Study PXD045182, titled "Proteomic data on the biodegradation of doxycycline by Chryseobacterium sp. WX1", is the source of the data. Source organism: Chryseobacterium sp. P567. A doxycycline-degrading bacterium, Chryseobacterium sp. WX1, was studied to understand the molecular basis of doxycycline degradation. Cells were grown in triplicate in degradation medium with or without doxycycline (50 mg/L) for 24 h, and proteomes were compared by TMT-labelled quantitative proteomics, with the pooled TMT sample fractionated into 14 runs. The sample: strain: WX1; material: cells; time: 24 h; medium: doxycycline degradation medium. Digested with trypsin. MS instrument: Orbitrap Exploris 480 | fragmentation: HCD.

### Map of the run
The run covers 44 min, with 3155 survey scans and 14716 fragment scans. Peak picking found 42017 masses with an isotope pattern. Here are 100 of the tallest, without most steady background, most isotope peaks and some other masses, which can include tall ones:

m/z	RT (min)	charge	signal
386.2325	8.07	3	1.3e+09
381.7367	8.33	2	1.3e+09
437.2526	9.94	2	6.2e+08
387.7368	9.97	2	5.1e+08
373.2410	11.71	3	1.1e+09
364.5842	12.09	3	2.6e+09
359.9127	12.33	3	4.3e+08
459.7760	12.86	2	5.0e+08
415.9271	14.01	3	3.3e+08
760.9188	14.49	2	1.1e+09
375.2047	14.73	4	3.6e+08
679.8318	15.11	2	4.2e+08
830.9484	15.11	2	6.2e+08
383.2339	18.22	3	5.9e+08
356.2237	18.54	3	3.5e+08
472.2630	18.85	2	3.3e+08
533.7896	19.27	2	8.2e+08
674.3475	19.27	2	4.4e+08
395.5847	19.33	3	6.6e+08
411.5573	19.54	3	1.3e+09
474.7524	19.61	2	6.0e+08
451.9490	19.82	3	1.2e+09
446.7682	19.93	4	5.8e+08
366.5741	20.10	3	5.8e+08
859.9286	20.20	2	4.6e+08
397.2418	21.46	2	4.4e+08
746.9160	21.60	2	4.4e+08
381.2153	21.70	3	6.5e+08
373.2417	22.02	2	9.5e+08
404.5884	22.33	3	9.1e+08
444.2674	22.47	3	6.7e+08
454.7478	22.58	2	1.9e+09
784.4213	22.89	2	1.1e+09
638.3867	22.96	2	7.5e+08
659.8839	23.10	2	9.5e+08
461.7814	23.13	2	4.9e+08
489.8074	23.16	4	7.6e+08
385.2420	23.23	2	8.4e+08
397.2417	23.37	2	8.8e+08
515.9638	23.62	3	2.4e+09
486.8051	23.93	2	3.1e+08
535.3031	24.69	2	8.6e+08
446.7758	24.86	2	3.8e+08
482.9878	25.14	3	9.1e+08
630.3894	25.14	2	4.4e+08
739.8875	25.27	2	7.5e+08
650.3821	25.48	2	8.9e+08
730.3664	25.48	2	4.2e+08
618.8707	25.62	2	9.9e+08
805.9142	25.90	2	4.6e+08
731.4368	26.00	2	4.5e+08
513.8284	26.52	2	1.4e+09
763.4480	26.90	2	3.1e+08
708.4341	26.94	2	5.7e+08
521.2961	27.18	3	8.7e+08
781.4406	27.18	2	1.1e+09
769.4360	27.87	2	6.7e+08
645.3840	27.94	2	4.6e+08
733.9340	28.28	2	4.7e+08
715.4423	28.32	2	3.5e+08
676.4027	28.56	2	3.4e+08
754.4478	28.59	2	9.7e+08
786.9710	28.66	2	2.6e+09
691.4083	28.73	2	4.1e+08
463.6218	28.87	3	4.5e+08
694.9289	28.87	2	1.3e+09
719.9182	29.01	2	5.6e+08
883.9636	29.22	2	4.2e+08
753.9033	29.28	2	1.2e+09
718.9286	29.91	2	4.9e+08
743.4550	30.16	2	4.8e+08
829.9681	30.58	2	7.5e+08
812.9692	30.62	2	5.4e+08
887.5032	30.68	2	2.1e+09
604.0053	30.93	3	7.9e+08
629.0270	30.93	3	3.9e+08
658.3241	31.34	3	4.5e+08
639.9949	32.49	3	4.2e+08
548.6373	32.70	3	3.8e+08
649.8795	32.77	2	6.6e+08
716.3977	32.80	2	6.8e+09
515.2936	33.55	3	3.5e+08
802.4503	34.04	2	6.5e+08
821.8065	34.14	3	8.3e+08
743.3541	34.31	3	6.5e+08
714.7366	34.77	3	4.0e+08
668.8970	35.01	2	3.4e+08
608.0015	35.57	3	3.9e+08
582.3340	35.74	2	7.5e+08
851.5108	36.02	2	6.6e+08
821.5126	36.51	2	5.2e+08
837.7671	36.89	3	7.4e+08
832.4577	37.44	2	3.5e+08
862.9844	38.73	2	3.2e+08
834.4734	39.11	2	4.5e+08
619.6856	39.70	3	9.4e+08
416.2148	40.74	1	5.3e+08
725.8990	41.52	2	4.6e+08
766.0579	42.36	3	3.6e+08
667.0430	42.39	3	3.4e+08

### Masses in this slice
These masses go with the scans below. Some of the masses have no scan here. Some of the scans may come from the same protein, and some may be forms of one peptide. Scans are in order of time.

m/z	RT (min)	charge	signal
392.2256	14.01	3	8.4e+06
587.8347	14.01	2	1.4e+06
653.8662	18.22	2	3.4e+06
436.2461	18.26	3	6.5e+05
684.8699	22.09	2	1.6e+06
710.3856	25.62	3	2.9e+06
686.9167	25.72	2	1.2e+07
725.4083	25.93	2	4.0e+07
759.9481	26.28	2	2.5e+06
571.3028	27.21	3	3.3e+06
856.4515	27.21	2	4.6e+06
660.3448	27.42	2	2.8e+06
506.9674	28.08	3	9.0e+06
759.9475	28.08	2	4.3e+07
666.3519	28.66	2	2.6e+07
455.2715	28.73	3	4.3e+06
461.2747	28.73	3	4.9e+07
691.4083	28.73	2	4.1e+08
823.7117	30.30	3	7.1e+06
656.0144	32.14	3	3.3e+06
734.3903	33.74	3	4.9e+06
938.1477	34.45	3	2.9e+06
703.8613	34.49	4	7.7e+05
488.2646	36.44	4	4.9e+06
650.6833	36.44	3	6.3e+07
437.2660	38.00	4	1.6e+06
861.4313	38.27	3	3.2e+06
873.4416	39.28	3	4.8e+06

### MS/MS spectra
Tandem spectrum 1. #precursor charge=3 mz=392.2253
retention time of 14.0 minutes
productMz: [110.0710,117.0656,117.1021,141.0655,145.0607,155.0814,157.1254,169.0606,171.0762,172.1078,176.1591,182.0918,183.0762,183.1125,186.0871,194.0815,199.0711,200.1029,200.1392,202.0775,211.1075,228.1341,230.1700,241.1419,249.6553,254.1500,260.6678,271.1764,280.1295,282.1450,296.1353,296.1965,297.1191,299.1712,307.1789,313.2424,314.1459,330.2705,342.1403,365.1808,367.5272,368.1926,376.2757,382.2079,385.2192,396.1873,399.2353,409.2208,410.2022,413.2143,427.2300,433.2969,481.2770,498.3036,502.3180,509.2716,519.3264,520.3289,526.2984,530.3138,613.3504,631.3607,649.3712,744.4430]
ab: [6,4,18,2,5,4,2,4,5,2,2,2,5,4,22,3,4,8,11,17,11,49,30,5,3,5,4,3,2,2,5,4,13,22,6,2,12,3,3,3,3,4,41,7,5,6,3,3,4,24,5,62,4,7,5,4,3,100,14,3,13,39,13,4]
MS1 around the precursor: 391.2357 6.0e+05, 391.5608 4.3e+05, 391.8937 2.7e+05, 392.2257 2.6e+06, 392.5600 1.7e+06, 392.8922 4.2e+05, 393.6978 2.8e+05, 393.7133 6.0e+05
Labelled peaks: y1 +K(tmt) (376.2757) | y2 +G (433.2969) | y3 +S (520.3289) | y3 2+ (260.6678) | y4 +E (649.3712) | b2 +VQ (228.1341) | b3 +A (299.1712) | b4 +N (413.2143) | b5 +I (526.2984) | y3-H2O (502.3180) | y4-H2O (631.3607) | y5-H2O (744.4430) | b2-NH3 (211.1075) | b3-NH3 (282.1450) | b4-NH3 (396.1873) | b5-NH3 (509.2716) | a2 (200.1392) | a3 (271.1764) | a4 (385.2192) | a5 (498.3036) | internal SG-CO (117.0656) | internal SG (145.0607) | internal QA-CO (172.1078) | internal AN (186.0871) | internal QA (200.1029) | internal QAN (314.1459) | internal QANI (427.2300) | tag ion (230.1700)
Proposed sequence: VQANIESGK(tmt) - 99%

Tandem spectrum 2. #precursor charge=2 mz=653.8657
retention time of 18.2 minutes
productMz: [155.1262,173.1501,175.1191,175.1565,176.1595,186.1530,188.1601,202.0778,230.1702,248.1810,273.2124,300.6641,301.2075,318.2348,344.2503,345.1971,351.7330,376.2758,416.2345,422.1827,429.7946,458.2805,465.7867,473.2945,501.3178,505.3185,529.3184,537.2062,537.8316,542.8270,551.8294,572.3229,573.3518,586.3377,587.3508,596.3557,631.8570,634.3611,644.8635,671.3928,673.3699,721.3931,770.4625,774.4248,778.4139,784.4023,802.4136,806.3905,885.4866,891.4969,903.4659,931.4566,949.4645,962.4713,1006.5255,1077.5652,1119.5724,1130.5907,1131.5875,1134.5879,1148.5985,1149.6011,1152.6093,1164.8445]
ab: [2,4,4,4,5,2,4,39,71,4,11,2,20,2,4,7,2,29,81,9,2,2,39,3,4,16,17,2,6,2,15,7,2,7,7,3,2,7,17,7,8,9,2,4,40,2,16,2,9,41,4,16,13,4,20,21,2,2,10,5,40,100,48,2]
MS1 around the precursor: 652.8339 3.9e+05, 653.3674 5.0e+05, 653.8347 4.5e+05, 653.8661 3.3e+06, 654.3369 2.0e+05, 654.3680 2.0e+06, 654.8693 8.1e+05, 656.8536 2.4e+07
Labelled peaks: y1 +K(tmt) (376.2758) | y2 +E (505.3185) | y3 +E (634.3611) | y4 +S (721.3931) | y5 +G (778.4139) | y6 +I (891.4969) | y7 +D (1006.5255) | b1 +(tmt)-A (301.2075) | b2 +D (416.2345) | b3 +I (529.3184) | b4 +G (586.3377) | b5 +S (673.3699) | b6 +E (802.4136) | b7 +E (931.4566) | b6-H2O (784.4023) | a1 (273.2124) | a6 (774.4248) | a7 (903.4659) | precursor-H2O 2+ (644.8635) | tag ion (230.1702)
Proposed sequence: (tmt)-ADIGSEEK(tmt) - 99%

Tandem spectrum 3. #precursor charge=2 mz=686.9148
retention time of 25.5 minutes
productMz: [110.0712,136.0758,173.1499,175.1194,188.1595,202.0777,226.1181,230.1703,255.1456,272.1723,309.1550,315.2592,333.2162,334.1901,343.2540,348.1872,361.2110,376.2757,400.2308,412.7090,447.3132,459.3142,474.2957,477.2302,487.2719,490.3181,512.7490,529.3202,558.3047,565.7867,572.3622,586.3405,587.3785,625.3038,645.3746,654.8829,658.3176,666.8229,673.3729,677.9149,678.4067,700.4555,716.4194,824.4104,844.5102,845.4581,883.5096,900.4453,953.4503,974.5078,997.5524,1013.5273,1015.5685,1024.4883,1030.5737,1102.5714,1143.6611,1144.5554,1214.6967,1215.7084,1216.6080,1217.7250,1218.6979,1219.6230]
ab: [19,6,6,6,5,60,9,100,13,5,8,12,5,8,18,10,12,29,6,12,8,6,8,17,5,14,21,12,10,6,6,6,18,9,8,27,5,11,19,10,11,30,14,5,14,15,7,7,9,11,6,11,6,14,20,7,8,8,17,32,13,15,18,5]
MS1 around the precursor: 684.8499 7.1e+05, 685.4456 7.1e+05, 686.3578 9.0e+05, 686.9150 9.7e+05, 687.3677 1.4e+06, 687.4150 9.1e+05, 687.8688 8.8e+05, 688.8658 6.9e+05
Labelled peaks: y1 +K(tmt) (376.2757) | y2 +N (490.3181) | y4 +PI (700.4555) | y6 +GS (844.5102) | y8 +GE (1030.5737) | b1 +(tmt)-L (343.2540) | b3 +GE (529.3202) | b4 +G (586.3405) | b5 +S (673.3729) | b7 +PI (883.5096) | b8 +N (997.5524) | a1 (315.2592) | a5 (645.3746) | precursor-H2O 2+ (677.9149) | precursor-NH3 2+ (678.4067) | tag ion (230.1703)
Proposed sequence: (tmt)-LGEGSPINK(tmt) - 99%

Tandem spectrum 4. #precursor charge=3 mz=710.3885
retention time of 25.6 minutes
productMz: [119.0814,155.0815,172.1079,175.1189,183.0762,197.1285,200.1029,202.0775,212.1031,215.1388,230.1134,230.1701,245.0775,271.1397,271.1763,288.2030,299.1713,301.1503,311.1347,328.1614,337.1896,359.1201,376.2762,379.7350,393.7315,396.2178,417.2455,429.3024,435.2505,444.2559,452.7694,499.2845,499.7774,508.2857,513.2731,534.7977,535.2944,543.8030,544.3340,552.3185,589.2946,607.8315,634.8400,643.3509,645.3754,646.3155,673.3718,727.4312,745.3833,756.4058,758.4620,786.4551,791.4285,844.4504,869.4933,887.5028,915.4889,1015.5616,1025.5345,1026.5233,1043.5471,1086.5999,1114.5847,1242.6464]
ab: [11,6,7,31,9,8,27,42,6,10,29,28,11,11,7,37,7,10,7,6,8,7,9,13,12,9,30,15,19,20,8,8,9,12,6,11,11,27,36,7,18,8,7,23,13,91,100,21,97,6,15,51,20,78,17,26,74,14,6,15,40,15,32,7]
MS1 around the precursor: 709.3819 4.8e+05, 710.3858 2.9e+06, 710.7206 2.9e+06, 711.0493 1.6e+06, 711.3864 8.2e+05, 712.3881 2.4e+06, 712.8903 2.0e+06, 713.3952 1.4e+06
Labelled peaks: y1 +R (175.1189) | y2 +I (288.2030) | y3 +E (417.2455) | y5 +GD (589.2946) | y6 +G (646.3155) | y7 +V (745.3833) | y8 +V (844.4504) | y9 +A (915.4889) | y10 +Q (1043.5471) | y11 +A (1114.5847) | y12 +Q (1242.6464) | b2 +K(tmt)A (429.3024) | b3 +D (544.3340) | b4 +E (673.3718) | b4 2+ (337.1896) | b5 +I (786.4551) | b5 2+ (393.7315) | b6 +T (887.5028) | b6 2+ (444.2559) | b7 +Q (1015.5616) | b7 2+ (508.2857) | b8 +A (1086.5999) | b8 2+ (543.8030) | b9 2+ +Q (607.8315) | b10 2+ +A (643.3509) | y2-NH3 (271.1763) | y10-H2O (1025.5345) | y10-NH3 (1026.5233) | y10-H2O 2+ (513.2731) | b6-H2O (869.4933) | b6-H2O 2+ (435.2505) | b7-H2O 2+ (499.2845) | b8-H2O 2+ (534.7977) | b8-NH3 2+ (535.2944) | b10-NH3 2+ (634.8400) | a4 (645.3754) | a5 (758.4620) | internal QA-CO (172.1079) | internal IT-H2O (197.1285) | internal QA (200.1029) | internal TQ-H2O (212.1031) | internal IT (215.1388) | internal TQ (230.1134) | internal DE (245.0775) | internal AQA (271.1397) | internal QAV (299.1713) | internal TQA (301.1503) | internal QAQ (328.1614) | internal GGDE (359.1201) | tag ion (230.1701)
Proposed sequence: K(tmt)ADEITQAQAVVGGDEIR - 90%

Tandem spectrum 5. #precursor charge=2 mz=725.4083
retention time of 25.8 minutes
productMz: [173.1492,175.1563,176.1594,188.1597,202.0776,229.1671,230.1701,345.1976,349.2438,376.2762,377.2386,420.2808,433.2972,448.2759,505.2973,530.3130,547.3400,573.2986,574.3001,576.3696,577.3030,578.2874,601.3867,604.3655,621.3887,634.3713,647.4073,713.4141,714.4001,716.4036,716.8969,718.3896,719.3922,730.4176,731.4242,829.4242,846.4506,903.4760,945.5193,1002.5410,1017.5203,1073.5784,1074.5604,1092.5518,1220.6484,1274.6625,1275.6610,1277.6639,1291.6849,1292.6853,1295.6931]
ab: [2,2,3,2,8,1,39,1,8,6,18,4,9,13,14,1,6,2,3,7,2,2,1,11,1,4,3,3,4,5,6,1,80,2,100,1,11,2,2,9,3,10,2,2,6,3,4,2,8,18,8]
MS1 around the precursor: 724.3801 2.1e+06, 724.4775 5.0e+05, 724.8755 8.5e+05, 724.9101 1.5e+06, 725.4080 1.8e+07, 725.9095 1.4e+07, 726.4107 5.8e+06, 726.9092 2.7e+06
Labelled peaks: y1 +K(tmt) (376.2762) | y2 +G (433.2972) | y3 +N (547.3400) | y4 +S (634.3713) | y5 +P (731.4242) | y6 +D (846.4506) | y7 +V (945.5193) | y8 +G (1002.5410) | y9 +A (1073.5784) | b1 +(tmt)-F (377.2386) | b2 +A (448.2759) | b3 +G (505.2973) | b4 +V (604.3655) | b5 +D (719.3922) | b7 +PS (903.4760) | b8 +N (1017.5203) | y3-NH3 (530.3130) | y5-H2O (713.4141) | y5-NH3 (714.4001) | y6-NH3 (829.4242) | a1 (349.2438) | a2 (420.2808) | a4 (576.3696) | precursor-H2O 2+ (716.4036) | precursor-NH3 2+ (716.8969) | tag ion (230.1701)
Proposed sequence: (tmt)-FAGVDPSNGK(tmt) - 99%

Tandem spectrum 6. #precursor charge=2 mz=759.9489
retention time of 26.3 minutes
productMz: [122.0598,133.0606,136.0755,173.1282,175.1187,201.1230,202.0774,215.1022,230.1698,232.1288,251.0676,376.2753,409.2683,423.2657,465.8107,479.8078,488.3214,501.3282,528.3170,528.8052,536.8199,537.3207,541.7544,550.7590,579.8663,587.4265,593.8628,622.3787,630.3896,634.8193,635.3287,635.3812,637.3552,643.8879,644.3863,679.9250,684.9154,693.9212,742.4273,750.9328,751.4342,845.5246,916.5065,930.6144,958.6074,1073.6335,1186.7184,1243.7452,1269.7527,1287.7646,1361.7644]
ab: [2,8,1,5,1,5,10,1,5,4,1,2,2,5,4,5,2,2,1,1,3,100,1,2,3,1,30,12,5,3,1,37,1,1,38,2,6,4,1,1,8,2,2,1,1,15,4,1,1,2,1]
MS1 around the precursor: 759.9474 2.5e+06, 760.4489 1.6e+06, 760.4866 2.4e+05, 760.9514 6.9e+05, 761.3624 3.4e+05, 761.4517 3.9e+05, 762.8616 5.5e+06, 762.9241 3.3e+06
Labelled peaks: y1 +N (133.0606) | y2 +V (232.1288) | b1 +(tmt)-K(tmt) (587.4265) | b4 +GSN (845.5246) | b5 +L (958.6074) | b5 2+ (479.8078) | b6 +D (1073.6335) | b6 2+ (537.3207) | b7 +L (1186.7184) | b7 2+ (593.8628) | b8 +T (1287.7646) | b8 2+ (644.3863) | b9 2+ +V (693.9212) | y2-NH3 (215.1022) | b6-H2O 2+ (528.3170) | b6-NH3 2+ (528.8052) | b8-H2O (1269.7527) | b8-H2O 2+ (635.3812) | b9-H2O 2+ (684.9154) | a5 (930.6144) | precursor-NH3 2+ (751.4342) | internal TV-CO (173.1282) | internal TV (201.1230) | tag ion (230.1698)
Proposed sequence: (tmt)-K(tmt)GSNLDLTVN - 50% / (tmt)-K(tmt)GSNLDITVN - 50%
Leucine and isoleucine cannot be told apart here.

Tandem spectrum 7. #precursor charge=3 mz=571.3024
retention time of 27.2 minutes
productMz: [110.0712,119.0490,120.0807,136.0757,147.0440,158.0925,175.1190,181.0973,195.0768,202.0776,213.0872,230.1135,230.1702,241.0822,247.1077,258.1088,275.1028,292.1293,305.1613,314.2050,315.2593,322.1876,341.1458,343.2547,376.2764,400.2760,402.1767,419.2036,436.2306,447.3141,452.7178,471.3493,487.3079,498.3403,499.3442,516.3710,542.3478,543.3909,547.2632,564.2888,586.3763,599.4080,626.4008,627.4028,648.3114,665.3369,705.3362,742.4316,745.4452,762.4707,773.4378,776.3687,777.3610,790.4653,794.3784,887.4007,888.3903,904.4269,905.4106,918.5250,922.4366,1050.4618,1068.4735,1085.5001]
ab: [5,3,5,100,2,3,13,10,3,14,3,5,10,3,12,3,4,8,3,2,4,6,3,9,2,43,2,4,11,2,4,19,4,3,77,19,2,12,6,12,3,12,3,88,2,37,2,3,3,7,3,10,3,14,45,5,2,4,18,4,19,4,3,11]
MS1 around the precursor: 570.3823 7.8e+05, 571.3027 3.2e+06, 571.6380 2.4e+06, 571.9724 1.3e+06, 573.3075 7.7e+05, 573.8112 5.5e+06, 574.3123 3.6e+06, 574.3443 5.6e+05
Labelled peaks: y1 +R (175.1190) | y2 +F (322.1876) | y3 +N (436.2306) | y4 +Q (564.2888) | y5 +T (665.3369) | y6 +E (794.3784) | y7 +Q (922.4366) | y8 +Y (1085.5001) | b1 +(tmt)-L (343.2547) | b2 +G (400.2760) | b3 +V (499.3442) | b4 +Q (627.4028) | b5 +Y (790.4653) | b6 +Q (918.5250) | y1-NH3 (158.0925) | y2-NH3 (305.1613) | y3-NH3 (419.2036) | y4-NH3 (547.2632) | y5-NH3 (648.3114) | y6-H2O (776.3687) | y7-H2O (904.4269) | y7-NH3 (905.4106) | y7-H2O 2+ (452.7178) | y8-NH3 (1068.4735) | b5-NH3 (773.4378) | a1 (315.2593) | a3 (471.3493) | a4 (599.4080) | a5 (762.4707) | internal TQ (230.1135) | internal QE (258.1088) | internal QY (292.1293) | imm. F (120.0807) | imm. Y (136.0757) | tag ion (230.1702)
Proposed sequence: (tmt)-LGVQYQETQNFR - 99%

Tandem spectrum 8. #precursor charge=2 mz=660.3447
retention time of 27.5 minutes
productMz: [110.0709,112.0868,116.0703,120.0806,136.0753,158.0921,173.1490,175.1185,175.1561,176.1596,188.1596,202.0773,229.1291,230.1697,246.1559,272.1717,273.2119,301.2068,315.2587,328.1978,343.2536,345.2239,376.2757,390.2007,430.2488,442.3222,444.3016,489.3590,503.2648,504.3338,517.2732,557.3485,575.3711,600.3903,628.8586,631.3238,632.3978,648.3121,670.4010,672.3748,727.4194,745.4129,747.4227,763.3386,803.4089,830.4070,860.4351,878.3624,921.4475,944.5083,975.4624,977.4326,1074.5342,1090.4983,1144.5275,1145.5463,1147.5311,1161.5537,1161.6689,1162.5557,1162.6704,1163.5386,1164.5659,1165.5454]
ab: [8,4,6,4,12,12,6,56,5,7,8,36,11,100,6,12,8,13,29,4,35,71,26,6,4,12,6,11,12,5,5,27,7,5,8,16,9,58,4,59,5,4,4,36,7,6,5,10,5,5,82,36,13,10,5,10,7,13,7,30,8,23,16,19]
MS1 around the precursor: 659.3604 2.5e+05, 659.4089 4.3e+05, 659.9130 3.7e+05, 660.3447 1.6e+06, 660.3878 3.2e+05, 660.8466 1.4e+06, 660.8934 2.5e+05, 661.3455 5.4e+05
Labelled peaks: y1 +R (175.1185) | y2 +A (246.1559) | y3 +V (345.2239) | y5 +GD (517.2732) | y6 +M (648.3121) | y7 +D (763.3386) | y8 +D (878.3624) | y9 +V (977.4326) | b1 +(tmt)-I (343.2536) | b2 +V (442.3222) | b3 +D (557.3485) | b4 +D (672.3748) | b5 +M (803.4089) | b6 +G (860.4351) | b7 +D (975.4624) | b8 +V (1074.5342) | y1-NH3 (158.0921) | y2-NH3 (229.1291) | y3-NH3 (328.1978) | a1 (315.2587) | imm. R-NH3 (112.0868) | tag ion (230.1697)
Proposed sequence: (tmt)-IVDDMGDVAR - 99%

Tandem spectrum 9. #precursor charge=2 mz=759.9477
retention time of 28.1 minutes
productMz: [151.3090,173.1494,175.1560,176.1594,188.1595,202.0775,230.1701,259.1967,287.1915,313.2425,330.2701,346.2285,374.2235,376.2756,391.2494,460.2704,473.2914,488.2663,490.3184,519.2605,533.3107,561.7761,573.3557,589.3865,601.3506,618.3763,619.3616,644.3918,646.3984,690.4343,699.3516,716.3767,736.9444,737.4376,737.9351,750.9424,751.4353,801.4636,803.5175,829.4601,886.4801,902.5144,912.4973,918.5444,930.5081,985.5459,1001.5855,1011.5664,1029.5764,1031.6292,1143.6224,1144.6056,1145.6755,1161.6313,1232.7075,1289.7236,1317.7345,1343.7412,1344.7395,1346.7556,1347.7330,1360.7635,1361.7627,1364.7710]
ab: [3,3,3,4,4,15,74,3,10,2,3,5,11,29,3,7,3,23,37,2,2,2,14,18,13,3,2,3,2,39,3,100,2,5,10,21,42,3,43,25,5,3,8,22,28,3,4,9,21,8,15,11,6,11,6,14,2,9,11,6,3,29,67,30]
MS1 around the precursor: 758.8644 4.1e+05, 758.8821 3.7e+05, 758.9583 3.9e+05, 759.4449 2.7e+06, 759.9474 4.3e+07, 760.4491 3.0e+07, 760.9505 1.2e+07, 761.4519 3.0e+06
Labelled peaks: y1 +K(tmt) (376.2756) | y2 +N (490.3184) | y3 +V (589.3865) | y4 +T (690.4343) | y5 +I (803.5175) | y6 +D (918.5444) | y7 +L (1031.6292) | y8 +N (1145.6755) | y9 +S (1232.7075) | b1 +(tmt)-G (287.1915) | b2 +S (374.2235) | b3 +N (488.2663) | b4 +L (601.3506) | b5 +D (716.3767) | b6 +I (829.4601) | b7 +T (930.5081) | b8 +V (1029.5764) | b9 +N (1143.6224) | y2-NH3 (473.2914) | b5-NH3 (699.3516) | b7-H2O (912.4973) | b8-H2O (1011.5664) | a1 (259.1967) | a2 (346.2285) | a3 (460.2704) | a4 (573.3557) | a6 (801.4636) | a7 (902.5144) | a8 (1001.5855) | precursor-H2O 2+ (750.9424) | precursor-NH3 2+ (751.4353) | tag ion (230.1701)
Proposed sequence: (tmt)-GSNLDITVNK(tmt) - 99%

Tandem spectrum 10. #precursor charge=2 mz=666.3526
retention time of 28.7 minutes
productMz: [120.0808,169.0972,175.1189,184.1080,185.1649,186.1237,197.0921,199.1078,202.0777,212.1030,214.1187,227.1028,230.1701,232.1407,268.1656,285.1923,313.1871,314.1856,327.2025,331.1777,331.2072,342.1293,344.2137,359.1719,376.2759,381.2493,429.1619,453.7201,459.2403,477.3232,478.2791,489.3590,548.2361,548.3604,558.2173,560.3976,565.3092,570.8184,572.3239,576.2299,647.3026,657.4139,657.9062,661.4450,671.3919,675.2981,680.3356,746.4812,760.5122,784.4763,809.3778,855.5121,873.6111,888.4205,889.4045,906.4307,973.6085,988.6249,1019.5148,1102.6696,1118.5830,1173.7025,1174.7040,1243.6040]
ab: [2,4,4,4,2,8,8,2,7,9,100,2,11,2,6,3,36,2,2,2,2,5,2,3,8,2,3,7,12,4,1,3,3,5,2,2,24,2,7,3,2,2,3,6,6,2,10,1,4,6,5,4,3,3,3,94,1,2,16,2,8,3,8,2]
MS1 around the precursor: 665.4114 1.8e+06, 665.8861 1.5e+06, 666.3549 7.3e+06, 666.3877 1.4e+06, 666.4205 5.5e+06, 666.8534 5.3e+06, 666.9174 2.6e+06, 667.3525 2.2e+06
Labelled peaks: y1 +R (175.1189) | y2 +G (232.1407) | y3 +V (331.2072) | y4 +F (478.2791) | y5 +S (565.3092) | y6 +D (680.3356) | y7 +E (809.3778) | y8 +P (906.4307) | y8 2+ (453.7201) | y9 +L (1019.5148) | y10 +V (1118.5830) | b2 +VN (214.1187) | b3 +V (313.1871) | y3-NH3 (314.1856) | y8-H2O (888.4205) | y8-NH3 (889.4045) | b2-NH3 (197.0921) | a2 (186.1237) | a3 (285.1923) | internal PE-CO (199.1078) | internal PE (227.1028) | internal NVL (327.2025) | internal PED (342.1293) | internal PEDS (429.1619) | internal PEDSF (576.2299) | internal PEDSFV (675.2981) | imm. F (120.0808)
Proposed sequence: VNVLPEDSFVGR - 99%

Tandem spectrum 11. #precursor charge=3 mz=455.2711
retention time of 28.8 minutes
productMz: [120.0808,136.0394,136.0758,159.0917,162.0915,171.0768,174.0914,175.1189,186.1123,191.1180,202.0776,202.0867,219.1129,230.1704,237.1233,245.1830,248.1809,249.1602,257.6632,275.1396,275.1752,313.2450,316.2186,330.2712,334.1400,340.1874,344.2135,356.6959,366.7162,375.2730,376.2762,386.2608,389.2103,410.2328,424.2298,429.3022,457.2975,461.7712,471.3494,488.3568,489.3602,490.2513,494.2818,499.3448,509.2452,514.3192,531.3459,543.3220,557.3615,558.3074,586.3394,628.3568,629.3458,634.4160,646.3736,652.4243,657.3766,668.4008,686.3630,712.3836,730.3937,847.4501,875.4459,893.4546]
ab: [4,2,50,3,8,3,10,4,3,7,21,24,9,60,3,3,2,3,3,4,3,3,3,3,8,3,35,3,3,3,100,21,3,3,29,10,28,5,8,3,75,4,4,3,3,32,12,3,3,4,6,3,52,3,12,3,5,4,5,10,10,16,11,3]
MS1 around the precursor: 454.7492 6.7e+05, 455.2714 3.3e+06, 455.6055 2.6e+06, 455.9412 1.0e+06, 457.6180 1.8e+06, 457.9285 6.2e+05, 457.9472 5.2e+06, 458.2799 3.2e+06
Labelled peaks: y1 +K(tmt) (376.2762) | y2 +L (489.3602) | y2 2+ (245.1830) | y3 +Y (652.4243) | b1 +(tmt)-N (344.2135) | b2 +L (457.2975) | b3 +G (514.3192) | b4 +D (629.3458) | b5 +T(-h2o) (712.3836) | b6 +Y (875.4459) | y2-H2O (471.3494) | y3-H2O (634.4160) | a1 (316.2186) | a2 (429.3022) | a6 (847.4501) | imm. Y (136.0758) | tag ion (230.1704)
Proposed sequence: (tmt)-NLGDT(-h2o)YLK(tmt) - 85%

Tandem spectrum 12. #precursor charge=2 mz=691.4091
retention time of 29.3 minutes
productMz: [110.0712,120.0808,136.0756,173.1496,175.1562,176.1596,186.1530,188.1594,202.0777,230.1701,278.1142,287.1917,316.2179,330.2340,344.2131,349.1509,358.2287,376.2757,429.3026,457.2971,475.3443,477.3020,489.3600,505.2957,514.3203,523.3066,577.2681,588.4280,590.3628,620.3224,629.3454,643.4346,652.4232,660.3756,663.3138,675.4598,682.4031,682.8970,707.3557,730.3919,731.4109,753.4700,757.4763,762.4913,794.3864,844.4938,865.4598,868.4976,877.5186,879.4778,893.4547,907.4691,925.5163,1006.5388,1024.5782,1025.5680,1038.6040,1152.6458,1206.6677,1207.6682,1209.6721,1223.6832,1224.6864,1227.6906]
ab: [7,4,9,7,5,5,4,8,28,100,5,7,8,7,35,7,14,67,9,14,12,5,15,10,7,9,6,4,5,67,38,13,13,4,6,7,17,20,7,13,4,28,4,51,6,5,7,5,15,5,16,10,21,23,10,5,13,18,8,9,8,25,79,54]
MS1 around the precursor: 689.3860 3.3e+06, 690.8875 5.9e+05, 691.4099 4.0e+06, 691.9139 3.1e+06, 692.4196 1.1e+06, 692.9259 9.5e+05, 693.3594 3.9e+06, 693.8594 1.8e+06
Compared with scan 11, the neutral mass is about 18.01 Da heavier. Shared peaks include scan 11's b1, b2, b3, b4, y1, y2 and y3. Shifted by that mass: that scan's b5 to 730.3919, b6 to 893.4547.
Labelled peaks: y1 +K(tmt) (376.2757) | y2 +L (489.3600) | y3 +Y (652.4232) | y4 +T (753.4700) | y5 +D (868.4976) | y6 +G (925.5163) | y7 +L (1038.6040) | b1 +(tmt)-N (344.2131) | b2 +L (457.2971) | b3 +G (514.3203) | b4 +D (629.3454) | b5 +T (730.3919) | b6 +Y (893.4547) | b7 +L (1006.5388) | a1 (316.2179) | a2 (429.3026) | a6 (865.4598) | precursor-H2O 2+ (682.4031) | precursor-NH3 2+ (682.8970) | imm. Y (136.0756) | tag ion (230.1701)
Proposed sequence: (tmt)-NLGDTYLK(tmt) - 99%

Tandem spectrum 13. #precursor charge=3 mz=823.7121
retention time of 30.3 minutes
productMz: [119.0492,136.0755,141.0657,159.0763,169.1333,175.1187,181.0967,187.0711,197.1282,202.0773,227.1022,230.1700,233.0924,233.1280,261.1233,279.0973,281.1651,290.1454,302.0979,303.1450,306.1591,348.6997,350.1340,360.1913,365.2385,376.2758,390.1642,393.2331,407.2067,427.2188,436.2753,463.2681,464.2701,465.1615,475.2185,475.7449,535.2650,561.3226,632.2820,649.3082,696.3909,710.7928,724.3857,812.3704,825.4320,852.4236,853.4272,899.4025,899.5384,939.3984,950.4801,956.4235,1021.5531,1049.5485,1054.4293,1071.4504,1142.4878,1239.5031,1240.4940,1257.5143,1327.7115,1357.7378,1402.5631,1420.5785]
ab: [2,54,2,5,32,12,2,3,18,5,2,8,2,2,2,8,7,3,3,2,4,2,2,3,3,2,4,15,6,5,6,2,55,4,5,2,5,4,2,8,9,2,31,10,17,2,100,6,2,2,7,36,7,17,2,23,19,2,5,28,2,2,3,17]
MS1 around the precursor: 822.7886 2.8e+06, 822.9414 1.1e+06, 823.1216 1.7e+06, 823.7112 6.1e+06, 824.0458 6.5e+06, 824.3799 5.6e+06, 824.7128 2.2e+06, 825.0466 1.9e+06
Labelled peaks: y1 +R (175.1187) | y2 +M (306.1591) | y3 +T (407.2067) | y4 +Q (535.2650) | y5 +N (649.3082) | y6 +Y (812.3704) | y7 +S (899.4025) | y8 +G (956.4235) | y9 +D (1071.4504) | y10 +A (1142.4878) | y11 +N(deam) (1257.5143) | y12 +Y (1420.5785) | y12 2+ (710.7928) | b1 +(tmt)-Y (393.2331) | b2 +A (464.2701) | b3 +P (561.3226) | b4 +Y (724.3857) | b5 +E (853.4272) | b6 +P (950.4801) | b7 +V (1049.5485) | y5-NH3 (632.2820) | y8-NH3 (939.3984) | y9-NH3 (1054.4293) | y11-H2O (1239.5031) | y11-NH3 (1240.4940) | y12-H2O (1402.5631) | a1 (365.2385) | a2 (436.2753) | a4 (696.3909) | a5 (825.4320) | a7 (1021.5531) | internal N(deam)A-CO (159.0763) | internal PV-CO (169.1333) | internal N(deam)A (187.0711) | internal PV (197.1282) | internal EP (227.1022) | internal PY-CO (233.1280) | internal PY (261.1233) | internal YN(deam) (279.0973) | internal N(deam)AD (302.0979) | internal YN(deam)A (350.1340) | internal PVY (360.1913) | internal PYE (390.1642) | internal YN(deam)AD (465.1615) | internal PVYN(deam) (475.2185) | imm. Y (136.0755) | tag ion (230.1700)
Proposed sequence: (tmt)-YAPYEPVYN(deam)ADGSYNQTMR - 99%

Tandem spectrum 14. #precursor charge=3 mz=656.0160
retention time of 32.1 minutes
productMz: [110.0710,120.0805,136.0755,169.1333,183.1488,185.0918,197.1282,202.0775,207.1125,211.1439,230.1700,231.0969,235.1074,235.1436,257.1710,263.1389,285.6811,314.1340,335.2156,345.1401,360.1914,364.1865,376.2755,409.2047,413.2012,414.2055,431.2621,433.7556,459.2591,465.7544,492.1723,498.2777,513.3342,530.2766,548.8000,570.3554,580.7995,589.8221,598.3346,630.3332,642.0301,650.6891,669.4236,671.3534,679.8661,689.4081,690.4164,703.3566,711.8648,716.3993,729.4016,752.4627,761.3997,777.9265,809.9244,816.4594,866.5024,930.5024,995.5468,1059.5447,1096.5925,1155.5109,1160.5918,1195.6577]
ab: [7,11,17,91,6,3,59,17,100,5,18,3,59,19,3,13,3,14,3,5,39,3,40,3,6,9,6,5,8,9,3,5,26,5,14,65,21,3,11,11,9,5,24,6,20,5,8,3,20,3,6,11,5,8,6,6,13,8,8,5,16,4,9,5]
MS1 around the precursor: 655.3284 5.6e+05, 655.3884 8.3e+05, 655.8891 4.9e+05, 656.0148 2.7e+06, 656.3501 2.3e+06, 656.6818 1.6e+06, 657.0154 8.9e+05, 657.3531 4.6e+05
Labelled peaks: y1 +K(tmt) (376.2755) | y2 +H (513.3342) | y2 2+ (257.1710) | y3 +G (570.3554) | y3 2+ (285.6811) | y4 +V (669.4236) | y4 2+ (335.2156) | y5 +M(ox) (816.4594) | y6 +N (930.5024) | y6 2+ (465.7544) | y7 +E (1059.5447) | y7 2+ (530.2766) | y8 +T (1160.5918) | y8 2+ (580.7995) | y9 2+ +V (630.3332) | y10 2+ +Y (711.8648) | y11 2+ +V (761.3997) | y12 2+ +P (809.9244) | b2 +SF (235.1074) | y5-CH4SO (752.4627) | y6-CH4SO (866.5024) | y6-CH4SO 2+ (433.7556) | y7-CH4SO (995.5468) | y7-CH4SO 2+ (498.2777) | y8-CH4SO (1096.5925) | y8-CH4SO 2+ (548.8000) | y9-CH4SO (1195.6577) | y9-CH4SO 2+ (598.3346) | y10-CH4SO 2+ (679.8661) | y10-NH3 2+ (703.3566) | y11-CH4SO 2+ (729.4016) | y12-CH4SO 2+ (777.9265) | a2 (207.1125) | internal PV-CO (169.1333) | internal IP-CO (183.1488) | internal PV (197.1282) | internal IP (211.1439) | internal TE (231.0969) | internal VY-CO (235.1436) | internal VY (263.1389) | internal TEN (345.1401) | internal PVY (360.1914) | internal YVT (364.1865) | internal PVYV (459.2591) | internal TENM(ox) (492.1723) | imm. H (110.0710) | imm. F (120.0805) | imm. Y (136.0755) | tag ion (230.1700)
Proposed sequence: SFIPVYVTENM(ox)VGHK(tmt) - 99%

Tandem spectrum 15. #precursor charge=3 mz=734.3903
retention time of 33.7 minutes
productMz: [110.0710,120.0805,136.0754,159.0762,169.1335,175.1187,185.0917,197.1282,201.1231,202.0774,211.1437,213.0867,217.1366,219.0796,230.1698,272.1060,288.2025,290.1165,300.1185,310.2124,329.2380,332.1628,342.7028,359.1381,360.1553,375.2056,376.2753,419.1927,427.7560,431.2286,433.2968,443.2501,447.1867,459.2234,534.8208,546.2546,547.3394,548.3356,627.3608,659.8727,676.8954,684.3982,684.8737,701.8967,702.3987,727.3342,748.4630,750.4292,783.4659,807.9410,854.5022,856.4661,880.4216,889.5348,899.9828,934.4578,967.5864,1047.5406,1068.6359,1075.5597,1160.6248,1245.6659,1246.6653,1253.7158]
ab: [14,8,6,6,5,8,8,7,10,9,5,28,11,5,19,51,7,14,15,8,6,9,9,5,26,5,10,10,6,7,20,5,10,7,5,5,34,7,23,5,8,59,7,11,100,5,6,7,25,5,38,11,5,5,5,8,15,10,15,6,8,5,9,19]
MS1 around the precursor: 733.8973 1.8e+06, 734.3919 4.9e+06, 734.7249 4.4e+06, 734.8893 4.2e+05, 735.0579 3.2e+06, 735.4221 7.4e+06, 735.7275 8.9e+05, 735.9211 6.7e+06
Labelled peaks: y1 +K(tmt) (376.2753) | y2 +G (433.2968) | y3 +N (547.3394) | y4 +H (684.3982) | y4 2+ (342.7028) | y5 +V (783.4659) | y6 +A (854.5022) | y6 2+ (427.7560) | y7 +I (967.5864) | y8 +T (1068.6359) | y8 2+ (534.8208) | y10 +GQ (1253.7158) | y10 2+ (627.3608) | y11 2+ +V (676.8954) | y12 2+ +F (750.4292) | y13 2+ +D (807.9410) | y14 2+ +P (856.4661) | y15 2+ +S (899.9828) | b2 +AS (159.0762) | b3 +M (290.1165) | b3-H2O (272.1060) | internal SP (185.0917) | internal IS (201.1231) | internal PD (213.0867) | internal SM (219.0796) | internal SPD (300.1185) | internal SMI (332.1628) | internal PDF (360.1553) | internal SMIS (419.1927) | internal SPDF (447.1867) | internal PDFV (459.2234) | imm. H (110.0710) | imm. F (120.0805) | tag ion (230.1698)
Proposed sequence: ASMISPDFVGQTIAVHNGK(tmt) - 99%

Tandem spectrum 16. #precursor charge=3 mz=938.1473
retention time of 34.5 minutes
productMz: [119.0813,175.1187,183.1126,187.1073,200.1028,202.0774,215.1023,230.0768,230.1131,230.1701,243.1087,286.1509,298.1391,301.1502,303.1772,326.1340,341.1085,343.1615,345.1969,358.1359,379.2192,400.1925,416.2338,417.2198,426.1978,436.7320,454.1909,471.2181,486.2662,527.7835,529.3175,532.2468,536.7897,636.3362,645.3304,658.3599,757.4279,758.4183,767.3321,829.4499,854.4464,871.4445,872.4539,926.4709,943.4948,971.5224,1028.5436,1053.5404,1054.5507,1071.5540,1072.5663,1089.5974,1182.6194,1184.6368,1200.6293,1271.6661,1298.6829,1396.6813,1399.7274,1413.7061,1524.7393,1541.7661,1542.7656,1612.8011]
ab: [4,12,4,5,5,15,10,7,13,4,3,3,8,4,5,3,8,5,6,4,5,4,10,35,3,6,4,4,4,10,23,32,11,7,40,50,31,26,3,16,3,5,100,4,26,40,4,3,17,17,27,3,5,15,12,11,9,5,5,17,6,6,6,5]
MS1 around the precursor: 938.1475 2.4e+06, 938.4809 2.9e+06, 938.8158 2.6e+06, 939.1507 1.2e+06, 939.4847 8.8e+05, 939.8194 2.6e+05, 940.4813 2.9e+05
Labelled peaks: y1 +R (175.1187) | y2 +Q (303.1772) | y3 +N (417.2198) | y4 +D (532.2468) | y5 +I (645.3304) | y6 +I (758.4183) | y7 +A (829.4499) | y8 +N (943.4948) | y9 +Q (1071.5540) | y10 +L (1184.6368) | y11 +N (1298.6829) | y12 +N(deam) (1413.7061) | y13 +Q (1541.7661) | y14 +A (1612.8011) | b1 +(tmt)-D (345.1969) | b2 +A (416.2338) | b3 +I (529.3175) | b4 +E (658.3599) | b5 +V (757.4279) | b6 +D (872.4539) | b7 +V (971.5224) | b8 +T (1072.5663) | b9 +Q (1200.6293) | b10 +A (1271.6661) | b11 +Q (1399.7274) | y2-NH3 (286.1509) | y3-NH3 (400.1925) | y8-NH3 (926.4709) | y9-H2O (1053.5404) | y12-NH3 (1396.6813) | y13-NH3 (1524.7393) | b6-H2O (854.4464) | b8-H2O (1054.5507) | b9-H2O (1182.6194) | internal VD-CO (187.1073) | internal QA (200.1028) | internal VD (215.1023) | internal N(deam)N (230.0768) | internal TQ (230.1131) | internal QN (243.1087) | internal TQA (301.1502) | internal N(deam)NL (343.1615) | internal QN(deam)N (358.1359) | internal QN(deam)NL (471.2181) | tag ion (230.1701) | y13 isotope (1542.7656)
Proposed sequence: (tmt)-DAIEVDVTQAQN(deam)NLQNAIIDNQR - 90% / (tmt)-DAIEVDVTQAQNN(deam)LQNAIIDNQR - 10%
These differ only in where the modification sits.

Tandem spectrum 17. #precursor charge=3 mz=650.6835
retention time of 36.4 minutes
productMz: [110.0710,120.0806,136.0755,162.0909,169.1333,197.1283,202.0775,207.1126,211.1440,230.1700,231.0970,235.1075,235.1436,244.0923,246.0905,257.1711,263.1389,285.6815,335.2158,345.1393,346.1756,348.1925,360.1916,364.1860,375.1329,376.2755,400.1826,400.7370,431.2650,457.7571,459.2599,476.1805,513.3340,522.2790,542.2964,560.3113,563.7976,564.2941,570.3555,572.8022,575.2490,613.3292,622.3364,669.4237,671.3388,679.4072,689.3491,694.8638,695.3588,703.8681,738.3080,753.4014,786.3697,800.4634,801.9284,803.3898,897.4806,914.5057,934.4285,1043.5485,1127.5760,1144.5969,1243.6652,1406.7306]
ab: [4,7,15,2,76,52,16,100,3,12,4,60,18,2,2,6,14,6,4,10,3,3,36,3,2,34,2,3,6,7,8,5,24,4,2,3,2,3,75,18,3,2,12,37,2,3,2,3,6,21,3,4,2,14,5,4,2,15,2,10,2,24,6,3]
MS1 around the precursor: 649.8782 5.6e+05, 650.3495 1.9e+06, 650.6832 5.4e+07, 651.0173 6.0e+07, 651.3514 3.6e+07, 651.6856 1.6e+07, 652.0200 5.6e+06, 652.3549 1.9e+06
Compared with scan 14, this peptide measures about 16.00 Da lighter. Recurring here: that scan's b2, y1, y2, y2 2+, y3, y3 2+, y4 and y4 2+. Shifted by that mass, divided by the ion's charge: that scan's y5 to 800.4634, y6 to 914.5057, y6 2+ to 457.7571, y7 to 1043.5485, y7 2+ to 522.2790.
Labelled peaks: y1 +K(tmt) (376.2755) | y2 +H (513.3340) | y2 2+ (257.1711) | y3 +G (570.3555) | y3 2+ (285.6815) | y4 +V (669.4237) | y4 2+ (335.2158) | y5 +M (800.4634) | y5 2+ (400.7370) | y6 +N (914.5057) | y6 2+ (457.7571) | y7 +E (1043.5485) | y7 2+ (522.2790) | y8 +T (1144.5969) | y8 2+ (572.8022) | y9 +V (1243.6652) | y9 2+ (622.3364) | y10 +Y (1406.7306) | y10 2+ (703.8681) | y11 2+ +V (753.4014) | y12 2+ +P (801.9284) | b2 +SF (235.1075) | b3 +I (348.1925) | y6-NH3 (897.4806) | y8-NH3 (1127.5760) | y8-H2O 2+ (563.7976) | y8-NH3 2+ (564.2941) | y9-H2O 2+ (613.3292) | y10-H2O 2+ (694.8638) | y10-NH3 2+ (695.3588) | a2 (207.1126) | internal PV-CO (169.1333) | internal PV (197.1283) | internal IP (211.1440) | internal TE (231.0970) | internal VY-CO (235.1436) | internal EN (244.0923) | internal NM (246.0905) | internal VY (263.1389) | internal TEN (345.1393) | internal YVT-H2O (346.1756) | internal PVY (360.1916) | internal YVT (364.1860) | internal ENM (375.1329) | internal PVYV (459.2599) | internal TENM (476.1805) | internal PVYVT (560.3113) | internal PVYVTE (689.3491) | imm. H (110.0710) | imm. F (120.0806) | imm. Y (136.0755) | tag ion (230.1700)
Proposed sequence: SFIPVYVTENMVGHK(tmt) - 99%

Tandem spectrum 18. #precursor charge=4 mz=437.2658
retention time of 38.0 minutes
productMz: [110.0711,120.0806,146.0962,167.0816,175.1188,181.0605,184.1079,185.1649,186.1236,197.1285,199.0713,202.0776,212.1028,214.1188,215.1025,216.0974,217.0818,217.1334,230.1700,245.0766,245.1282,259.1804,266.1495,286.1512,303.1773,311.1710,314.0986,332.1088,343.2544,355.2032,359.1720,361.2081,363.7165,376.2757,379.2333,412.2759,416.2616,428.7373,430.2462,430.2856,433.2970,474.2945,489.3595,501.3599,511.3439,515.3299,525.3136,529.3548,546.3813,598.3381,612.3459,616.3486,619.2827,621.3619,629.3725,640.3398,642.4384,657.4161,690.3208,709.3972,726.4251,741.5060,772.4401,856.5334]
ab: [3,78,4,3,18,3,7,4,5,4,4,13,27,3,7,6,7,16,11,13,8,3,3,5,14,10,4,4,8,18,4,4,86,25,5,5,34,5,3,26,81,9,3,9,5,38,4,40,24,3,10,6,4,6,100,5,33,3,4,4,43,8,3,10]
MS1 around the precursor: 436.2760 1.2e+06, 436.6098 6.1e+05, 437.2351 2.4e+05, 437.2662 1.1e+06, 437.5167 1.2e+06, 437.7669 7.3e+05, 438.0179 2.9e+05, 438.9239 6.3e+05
Labelled peaks: y1 +K(tmt) (376.2757) | y2 +G (433.2970) | y3 +I (546.3813) | b1 +(tmt)-L (343.2544) | b2 +S (430.2856) | b3 +V (529.3548) | b4 +L (642.4384) | b5 +V (741.5060) | b6 +D (856.5334) | y4-NH3 (657.4161) | b2-H2O (412.2759) | b3-H2O (511.3439) | a3 (501.3599) | internal DES-H2O (314.0986) | internal DES (332.1088) | tag ion (230.1700)
Proposed sequence: (tmt)-LSVLVDESQIGK(tmt) - 99%

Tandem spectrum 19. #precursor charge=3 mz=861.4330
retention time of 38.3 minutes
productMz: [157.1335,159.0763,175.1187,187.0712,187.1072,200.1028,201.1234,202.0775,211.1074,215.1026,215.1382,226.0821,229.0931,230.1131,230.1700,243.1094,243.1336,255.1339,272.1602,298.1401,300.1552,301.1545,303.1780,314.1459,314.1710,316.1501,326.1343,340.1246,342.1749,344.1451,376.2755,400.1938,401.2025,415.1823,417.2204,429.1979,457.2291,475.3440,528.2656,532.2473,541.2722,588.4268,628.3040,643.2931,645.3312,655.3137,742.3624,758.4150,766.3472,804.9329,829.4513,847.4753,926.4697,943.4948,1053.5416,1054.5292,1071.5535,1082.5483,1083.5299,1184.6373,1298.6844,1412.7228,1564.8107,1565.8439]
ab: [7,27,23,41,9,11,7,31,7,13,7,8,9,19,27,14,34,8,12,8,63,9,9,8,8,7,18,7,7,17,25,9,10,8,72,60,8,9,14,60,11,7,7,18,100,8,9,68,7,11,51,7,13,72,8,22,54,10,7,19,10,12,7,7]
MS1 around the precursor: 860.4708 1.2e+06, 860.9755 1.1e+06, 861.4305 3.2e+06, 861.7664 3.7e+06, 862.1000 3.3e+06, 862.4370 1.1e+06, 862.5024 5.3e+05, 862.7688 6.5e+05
Relative to scan 16, the neutral mass is about 230.14 Da lighter. Recurring here: that scan's y4, y5, y6, y7, y8, y9, y10 and y11.
Labelled peaks: y1 +R (175.1187) | y2 +Q (303.1780) | y3 +N (417.2204) | y4 +D (532.2473) | y5 +I (645.3312) | y6 +I (758.4150) | y7 +A (829.4513) | y8 +N (943.4948) | y9 +Q (1071.5535) | y10 +L (1184.6373) | y11 +N (1298.6844) | y12 +N (1412.7228) | b2 +DA (187.0712) | b3 +I (300.1552) | b4 +E (429.1979) | b5 +V (528.2656) | b6 +D (643.2931) | b7 +V (742.3624) | y3-NH3 (400.1938) | y5-NH3 (628.3040) | y8-NH3 (926.4697) | y9-H2O (1053.5416) | y9-NH3 (1054.5292) | a2 (159.0763) | a3 (272.1602) | a4 (401.2025) | internal VD-CO (187.1072) | internal QA (200.1028) | internal VT (201.1234) | internal VD (215.1026) | internal IE-CO (215.1382) | internal NN (229.0931) | internal TQ (230.1131) | internal QN (243.1094) | internal IE (243.1336) | internal DVT-H2O (298.1401) | internal AQN (314.1459) | internal AIE (314.1710) | internal DVT (316.1501) | internal EVD-H2O (326.1343) | internal NNL (342.1749) | internal EVD (344.1451) | internal IEVD (457.2291)
Proposed sequence: DAIEVDVTQAQNNLQNAIIDNQR - 99%

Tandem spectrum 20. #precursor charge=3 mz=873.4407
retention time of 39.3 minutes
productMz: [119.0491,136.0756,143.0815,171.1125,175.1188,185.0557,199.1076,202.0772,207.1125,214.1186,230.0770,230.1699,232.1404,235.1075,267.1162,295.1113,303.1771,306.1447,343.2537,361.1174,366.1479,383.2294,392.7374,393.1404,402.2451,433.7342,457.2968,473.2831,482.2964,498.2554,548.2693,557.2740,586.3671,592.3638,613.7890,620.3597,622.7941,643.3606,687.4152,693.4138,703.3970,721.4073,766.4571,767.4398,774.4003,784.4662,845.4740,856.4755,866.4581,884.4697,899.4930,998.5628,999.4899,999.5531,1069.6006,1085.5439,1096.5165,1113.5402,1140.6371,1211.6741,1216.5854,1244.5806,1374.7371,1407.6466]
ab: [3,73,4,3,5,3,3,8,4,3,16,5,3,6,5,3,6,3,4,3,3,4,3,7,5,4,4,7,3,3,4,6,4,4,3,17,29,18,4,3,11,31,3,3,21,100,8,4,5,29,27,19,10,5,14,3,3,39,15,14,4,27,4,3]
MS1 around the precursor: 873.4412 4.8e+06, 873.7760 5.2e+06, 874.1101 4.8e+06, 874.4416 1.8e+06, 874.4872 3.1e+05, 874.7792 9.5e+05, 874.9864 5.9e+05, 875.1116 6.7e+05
Labelled peaks: y1 +R (175.1188) | y2 +G (232.1404) | y3 +A (303.1771) | y4 +V (402.2451) | y5 +A (473.2831) | y6 +L (586.3671) | y7 +T (687.4152) | y8 +P (784.4662) | y8 2+ (392.7374) | y9 +D (899.4930) | y10 +V (998.5628) | y11 +A (1069.6006) | y12 +A (1140.6371) | y13 +A (1211.6741) | y14 +Y (1374.7371) | b1 +(tmt)-L (343.2537) | b3 +GG (457.2968) | b4 +Y (620.3597) | b5 +T (721.4073) | b6 +Y (884.4697) | b7 +N(deam) (999.4899) | b8 +N (1113.5402) | b9 +M (1244.5806) | b10 +Y (1407.6466) | y8-H2O (766.4571) | y8-NH3 (767.4398) | b5-H2O (703.3970) | b6-H2O (866.4581) | b8-NH3 (1096.5165) | a4 (592.3638) | a5 (693.4138) | a6 (856.4755) | a8 (1085.5439) | a9 (1216.5854) | internal AA (143.0815) | internal AV (171.1125) | internal PT (199.1076) | internal YA-CO (207.1125) | internal AAA (214.1186) | internal N(deam)N (230.0770) | internal YA (235.1075) | internal MY-CO (267.1162) | internal MY (295.1113) | internal YAA (306.1447) | internal N(deam)NM (361.1174) | internal MYA (366.1479) | internal PTLA (383.2294) | internal YN(deam)N (393.1404) | internal PTLAV (482.2964) | imm. Y (136.0756) | tag ion (230.1699)
Proposed sequence: (tmt)-LGGYTYN(deam)NMYAAAVDPTLAVAGR - 80% / (tmt)-LGGYTYNN(deam)MYAAAVDPTLAVAGR - 15%
These differ only in where the modification sits.

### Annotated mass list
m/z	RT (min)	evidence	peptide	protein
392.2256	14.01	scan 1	VQANIESGK(tmt)	rpsS
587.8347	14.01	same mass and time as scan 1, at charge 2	VQANIESGK(tmt)	rpsS
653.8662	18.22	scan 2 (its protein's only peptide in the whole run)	(tmt)-ADIGSEEK(tmt)	DUF3828 domain-containing protein (A0A411DLK9) (rests on one peptide)
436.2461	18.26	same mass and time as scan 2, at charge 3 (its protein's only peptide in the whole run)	(tmt)-ADIGSEEK(tmt)	DUF3828 domain-containing protein (A0A411DLK9) (rests on one peptide)
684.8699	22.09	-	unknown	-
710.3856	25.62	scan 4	K(tmt)ADEITQAQAVVGGDEIR	SusC/RagA family TonB-linked outer membrane protein (A0A411DJ50)
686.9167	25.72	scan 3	(tmt)-LGEGSPINK(tmt)	SusC/RagA family TonB-linked outer membrane protein (A0A411DJ50)
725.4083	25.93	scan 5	(tmt)-FAGVDPSNGK(tmt)	SusC/RagA family TonB-linked outer membrane protein (A0A411DJ50)
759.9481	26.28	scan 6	(tmt)-K(tmt)GSNLDLTVN (I or L uncertain)	SusC/RagA family TonB-linked outer membrane protein (A0A411DJ50)
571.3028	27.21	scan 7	(tmt)-LGVQYQETQNFR	SusC/RagA family TonB-linked outer membrane protein (A0A411DJ50)
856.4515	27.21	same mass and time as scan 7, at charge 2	(tmt)-LGVQYQETQNFR	SusC/RagA family TonB-linked outer membrane protein (A0A411DJ50)
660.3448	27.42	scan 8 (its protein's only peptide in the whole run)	(tmt)-IVDDMGDVAR	Putative glutamate--cysteine ligase 2 (A0A3G5Z2V1) (rests on one peptide)
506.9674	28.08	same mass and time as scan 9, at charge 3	(tmt)-GSNLDITVNK(tmt)	SusC/RagA family TonB-linked outer membrane protein (A0A411DJ50)
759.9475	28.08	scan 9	(tmt)-GSNLDITVNK(tmt)	SusC/RagA family TonB-linked outer membrane protein (A0A411DJ50)
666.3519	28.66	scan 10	VNVLPEDSFVGR	RND transporter (A0A0N0ZU28)
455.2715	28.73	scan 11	(tmt)-NLGDT(-h2o)YLK(tmt)	SusC/RagA family TonB-linked outer membrane protein (A0A411DJ50)
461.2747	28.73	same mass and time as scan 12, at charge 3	(tmt)-NLGDTYLK(tmt)	SusC/RagA family TonB-linked outer membrane protein (A0A411DJ50)
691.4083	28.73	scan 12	(tmt)-NLGDTYLK(tmt)	SusC/RagA family TonB-linked outer membrane protein (A0A411DJ50)
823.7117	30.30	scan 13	(tmt)-YAPYEPVYN(deam)ADGSYNQTMR	SusC/RagA family TonB-linked outer membrane protein (A0A411DJ50)
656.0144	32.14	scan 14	SFIPVYVTENM(ox)VGHK(tmt)	rpsS
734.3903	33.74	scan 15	ASMISPDFVGQTIAVHNGK(tmt)	rpsS
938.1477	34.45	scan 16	(tmt)-DAIEVDVTQAQN(deam)NLQNAIIDNQR (site uncertain)	RND transporter (A0A0N0ZU28)
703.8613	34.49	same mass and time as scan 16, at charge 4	(tmt)-DAIEVDVTQAQN(deam)NLQNAIIDNQR (site uncertain)	RND transporter (A0A0N0ZU28)
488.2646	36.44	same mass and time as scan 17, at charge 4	SFIPVYVTENMVGHK(tmt)	rpsS
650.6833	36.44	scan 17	SFIPVYVTENMVGHK(tmt)	rpsS
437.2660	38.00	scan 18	(tmt)-LSVLVDESQIGK(tmt)	RND transporter (A0A0N0ZU28)
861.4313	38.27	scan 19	DAIEVDVTQAQNNLQNAIIDNQR	RND transporter (A0A0N0ZU28)
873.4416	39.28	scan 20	(tmt)-LGGYTYN(deam)NMYAAAVDPTLAVAGR (site uncertain)	SusC/RagA family TonB-linked outer membrane protein (A0A411DJ50)

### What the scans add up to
- Scans 1, 14, 15 and 17: 3 peptides of Small ribosomal subunit protein uS19 (rpsS, A0A0N0IVC5, Chryseobacterium indologenes). These scans cover residues 19-27 and 37-70 of its 92 residues.
- Scans 3, 4, 5, 6, 7, 9, 11, 12, 13 and 20: 9 peptides of SusC/RagA family TonB-linked outer membrane protein (EU348_04210, A0A411DJ50, Chryseobacterium indologenes). These scans cover residues 48-65, 296-307, 322-340, 396-406, 705-712, 725-734, 788-810 and 866-874 of its 931 residues.
- Scans 10, 16, 18 and 19: 3 peptides of RND transporter (AOB46_13460, A0A0N0ZU28, Chryseobacterium indologenes). These scans cover residues 104-126, 203-214 and 225-236 of its 353 residues.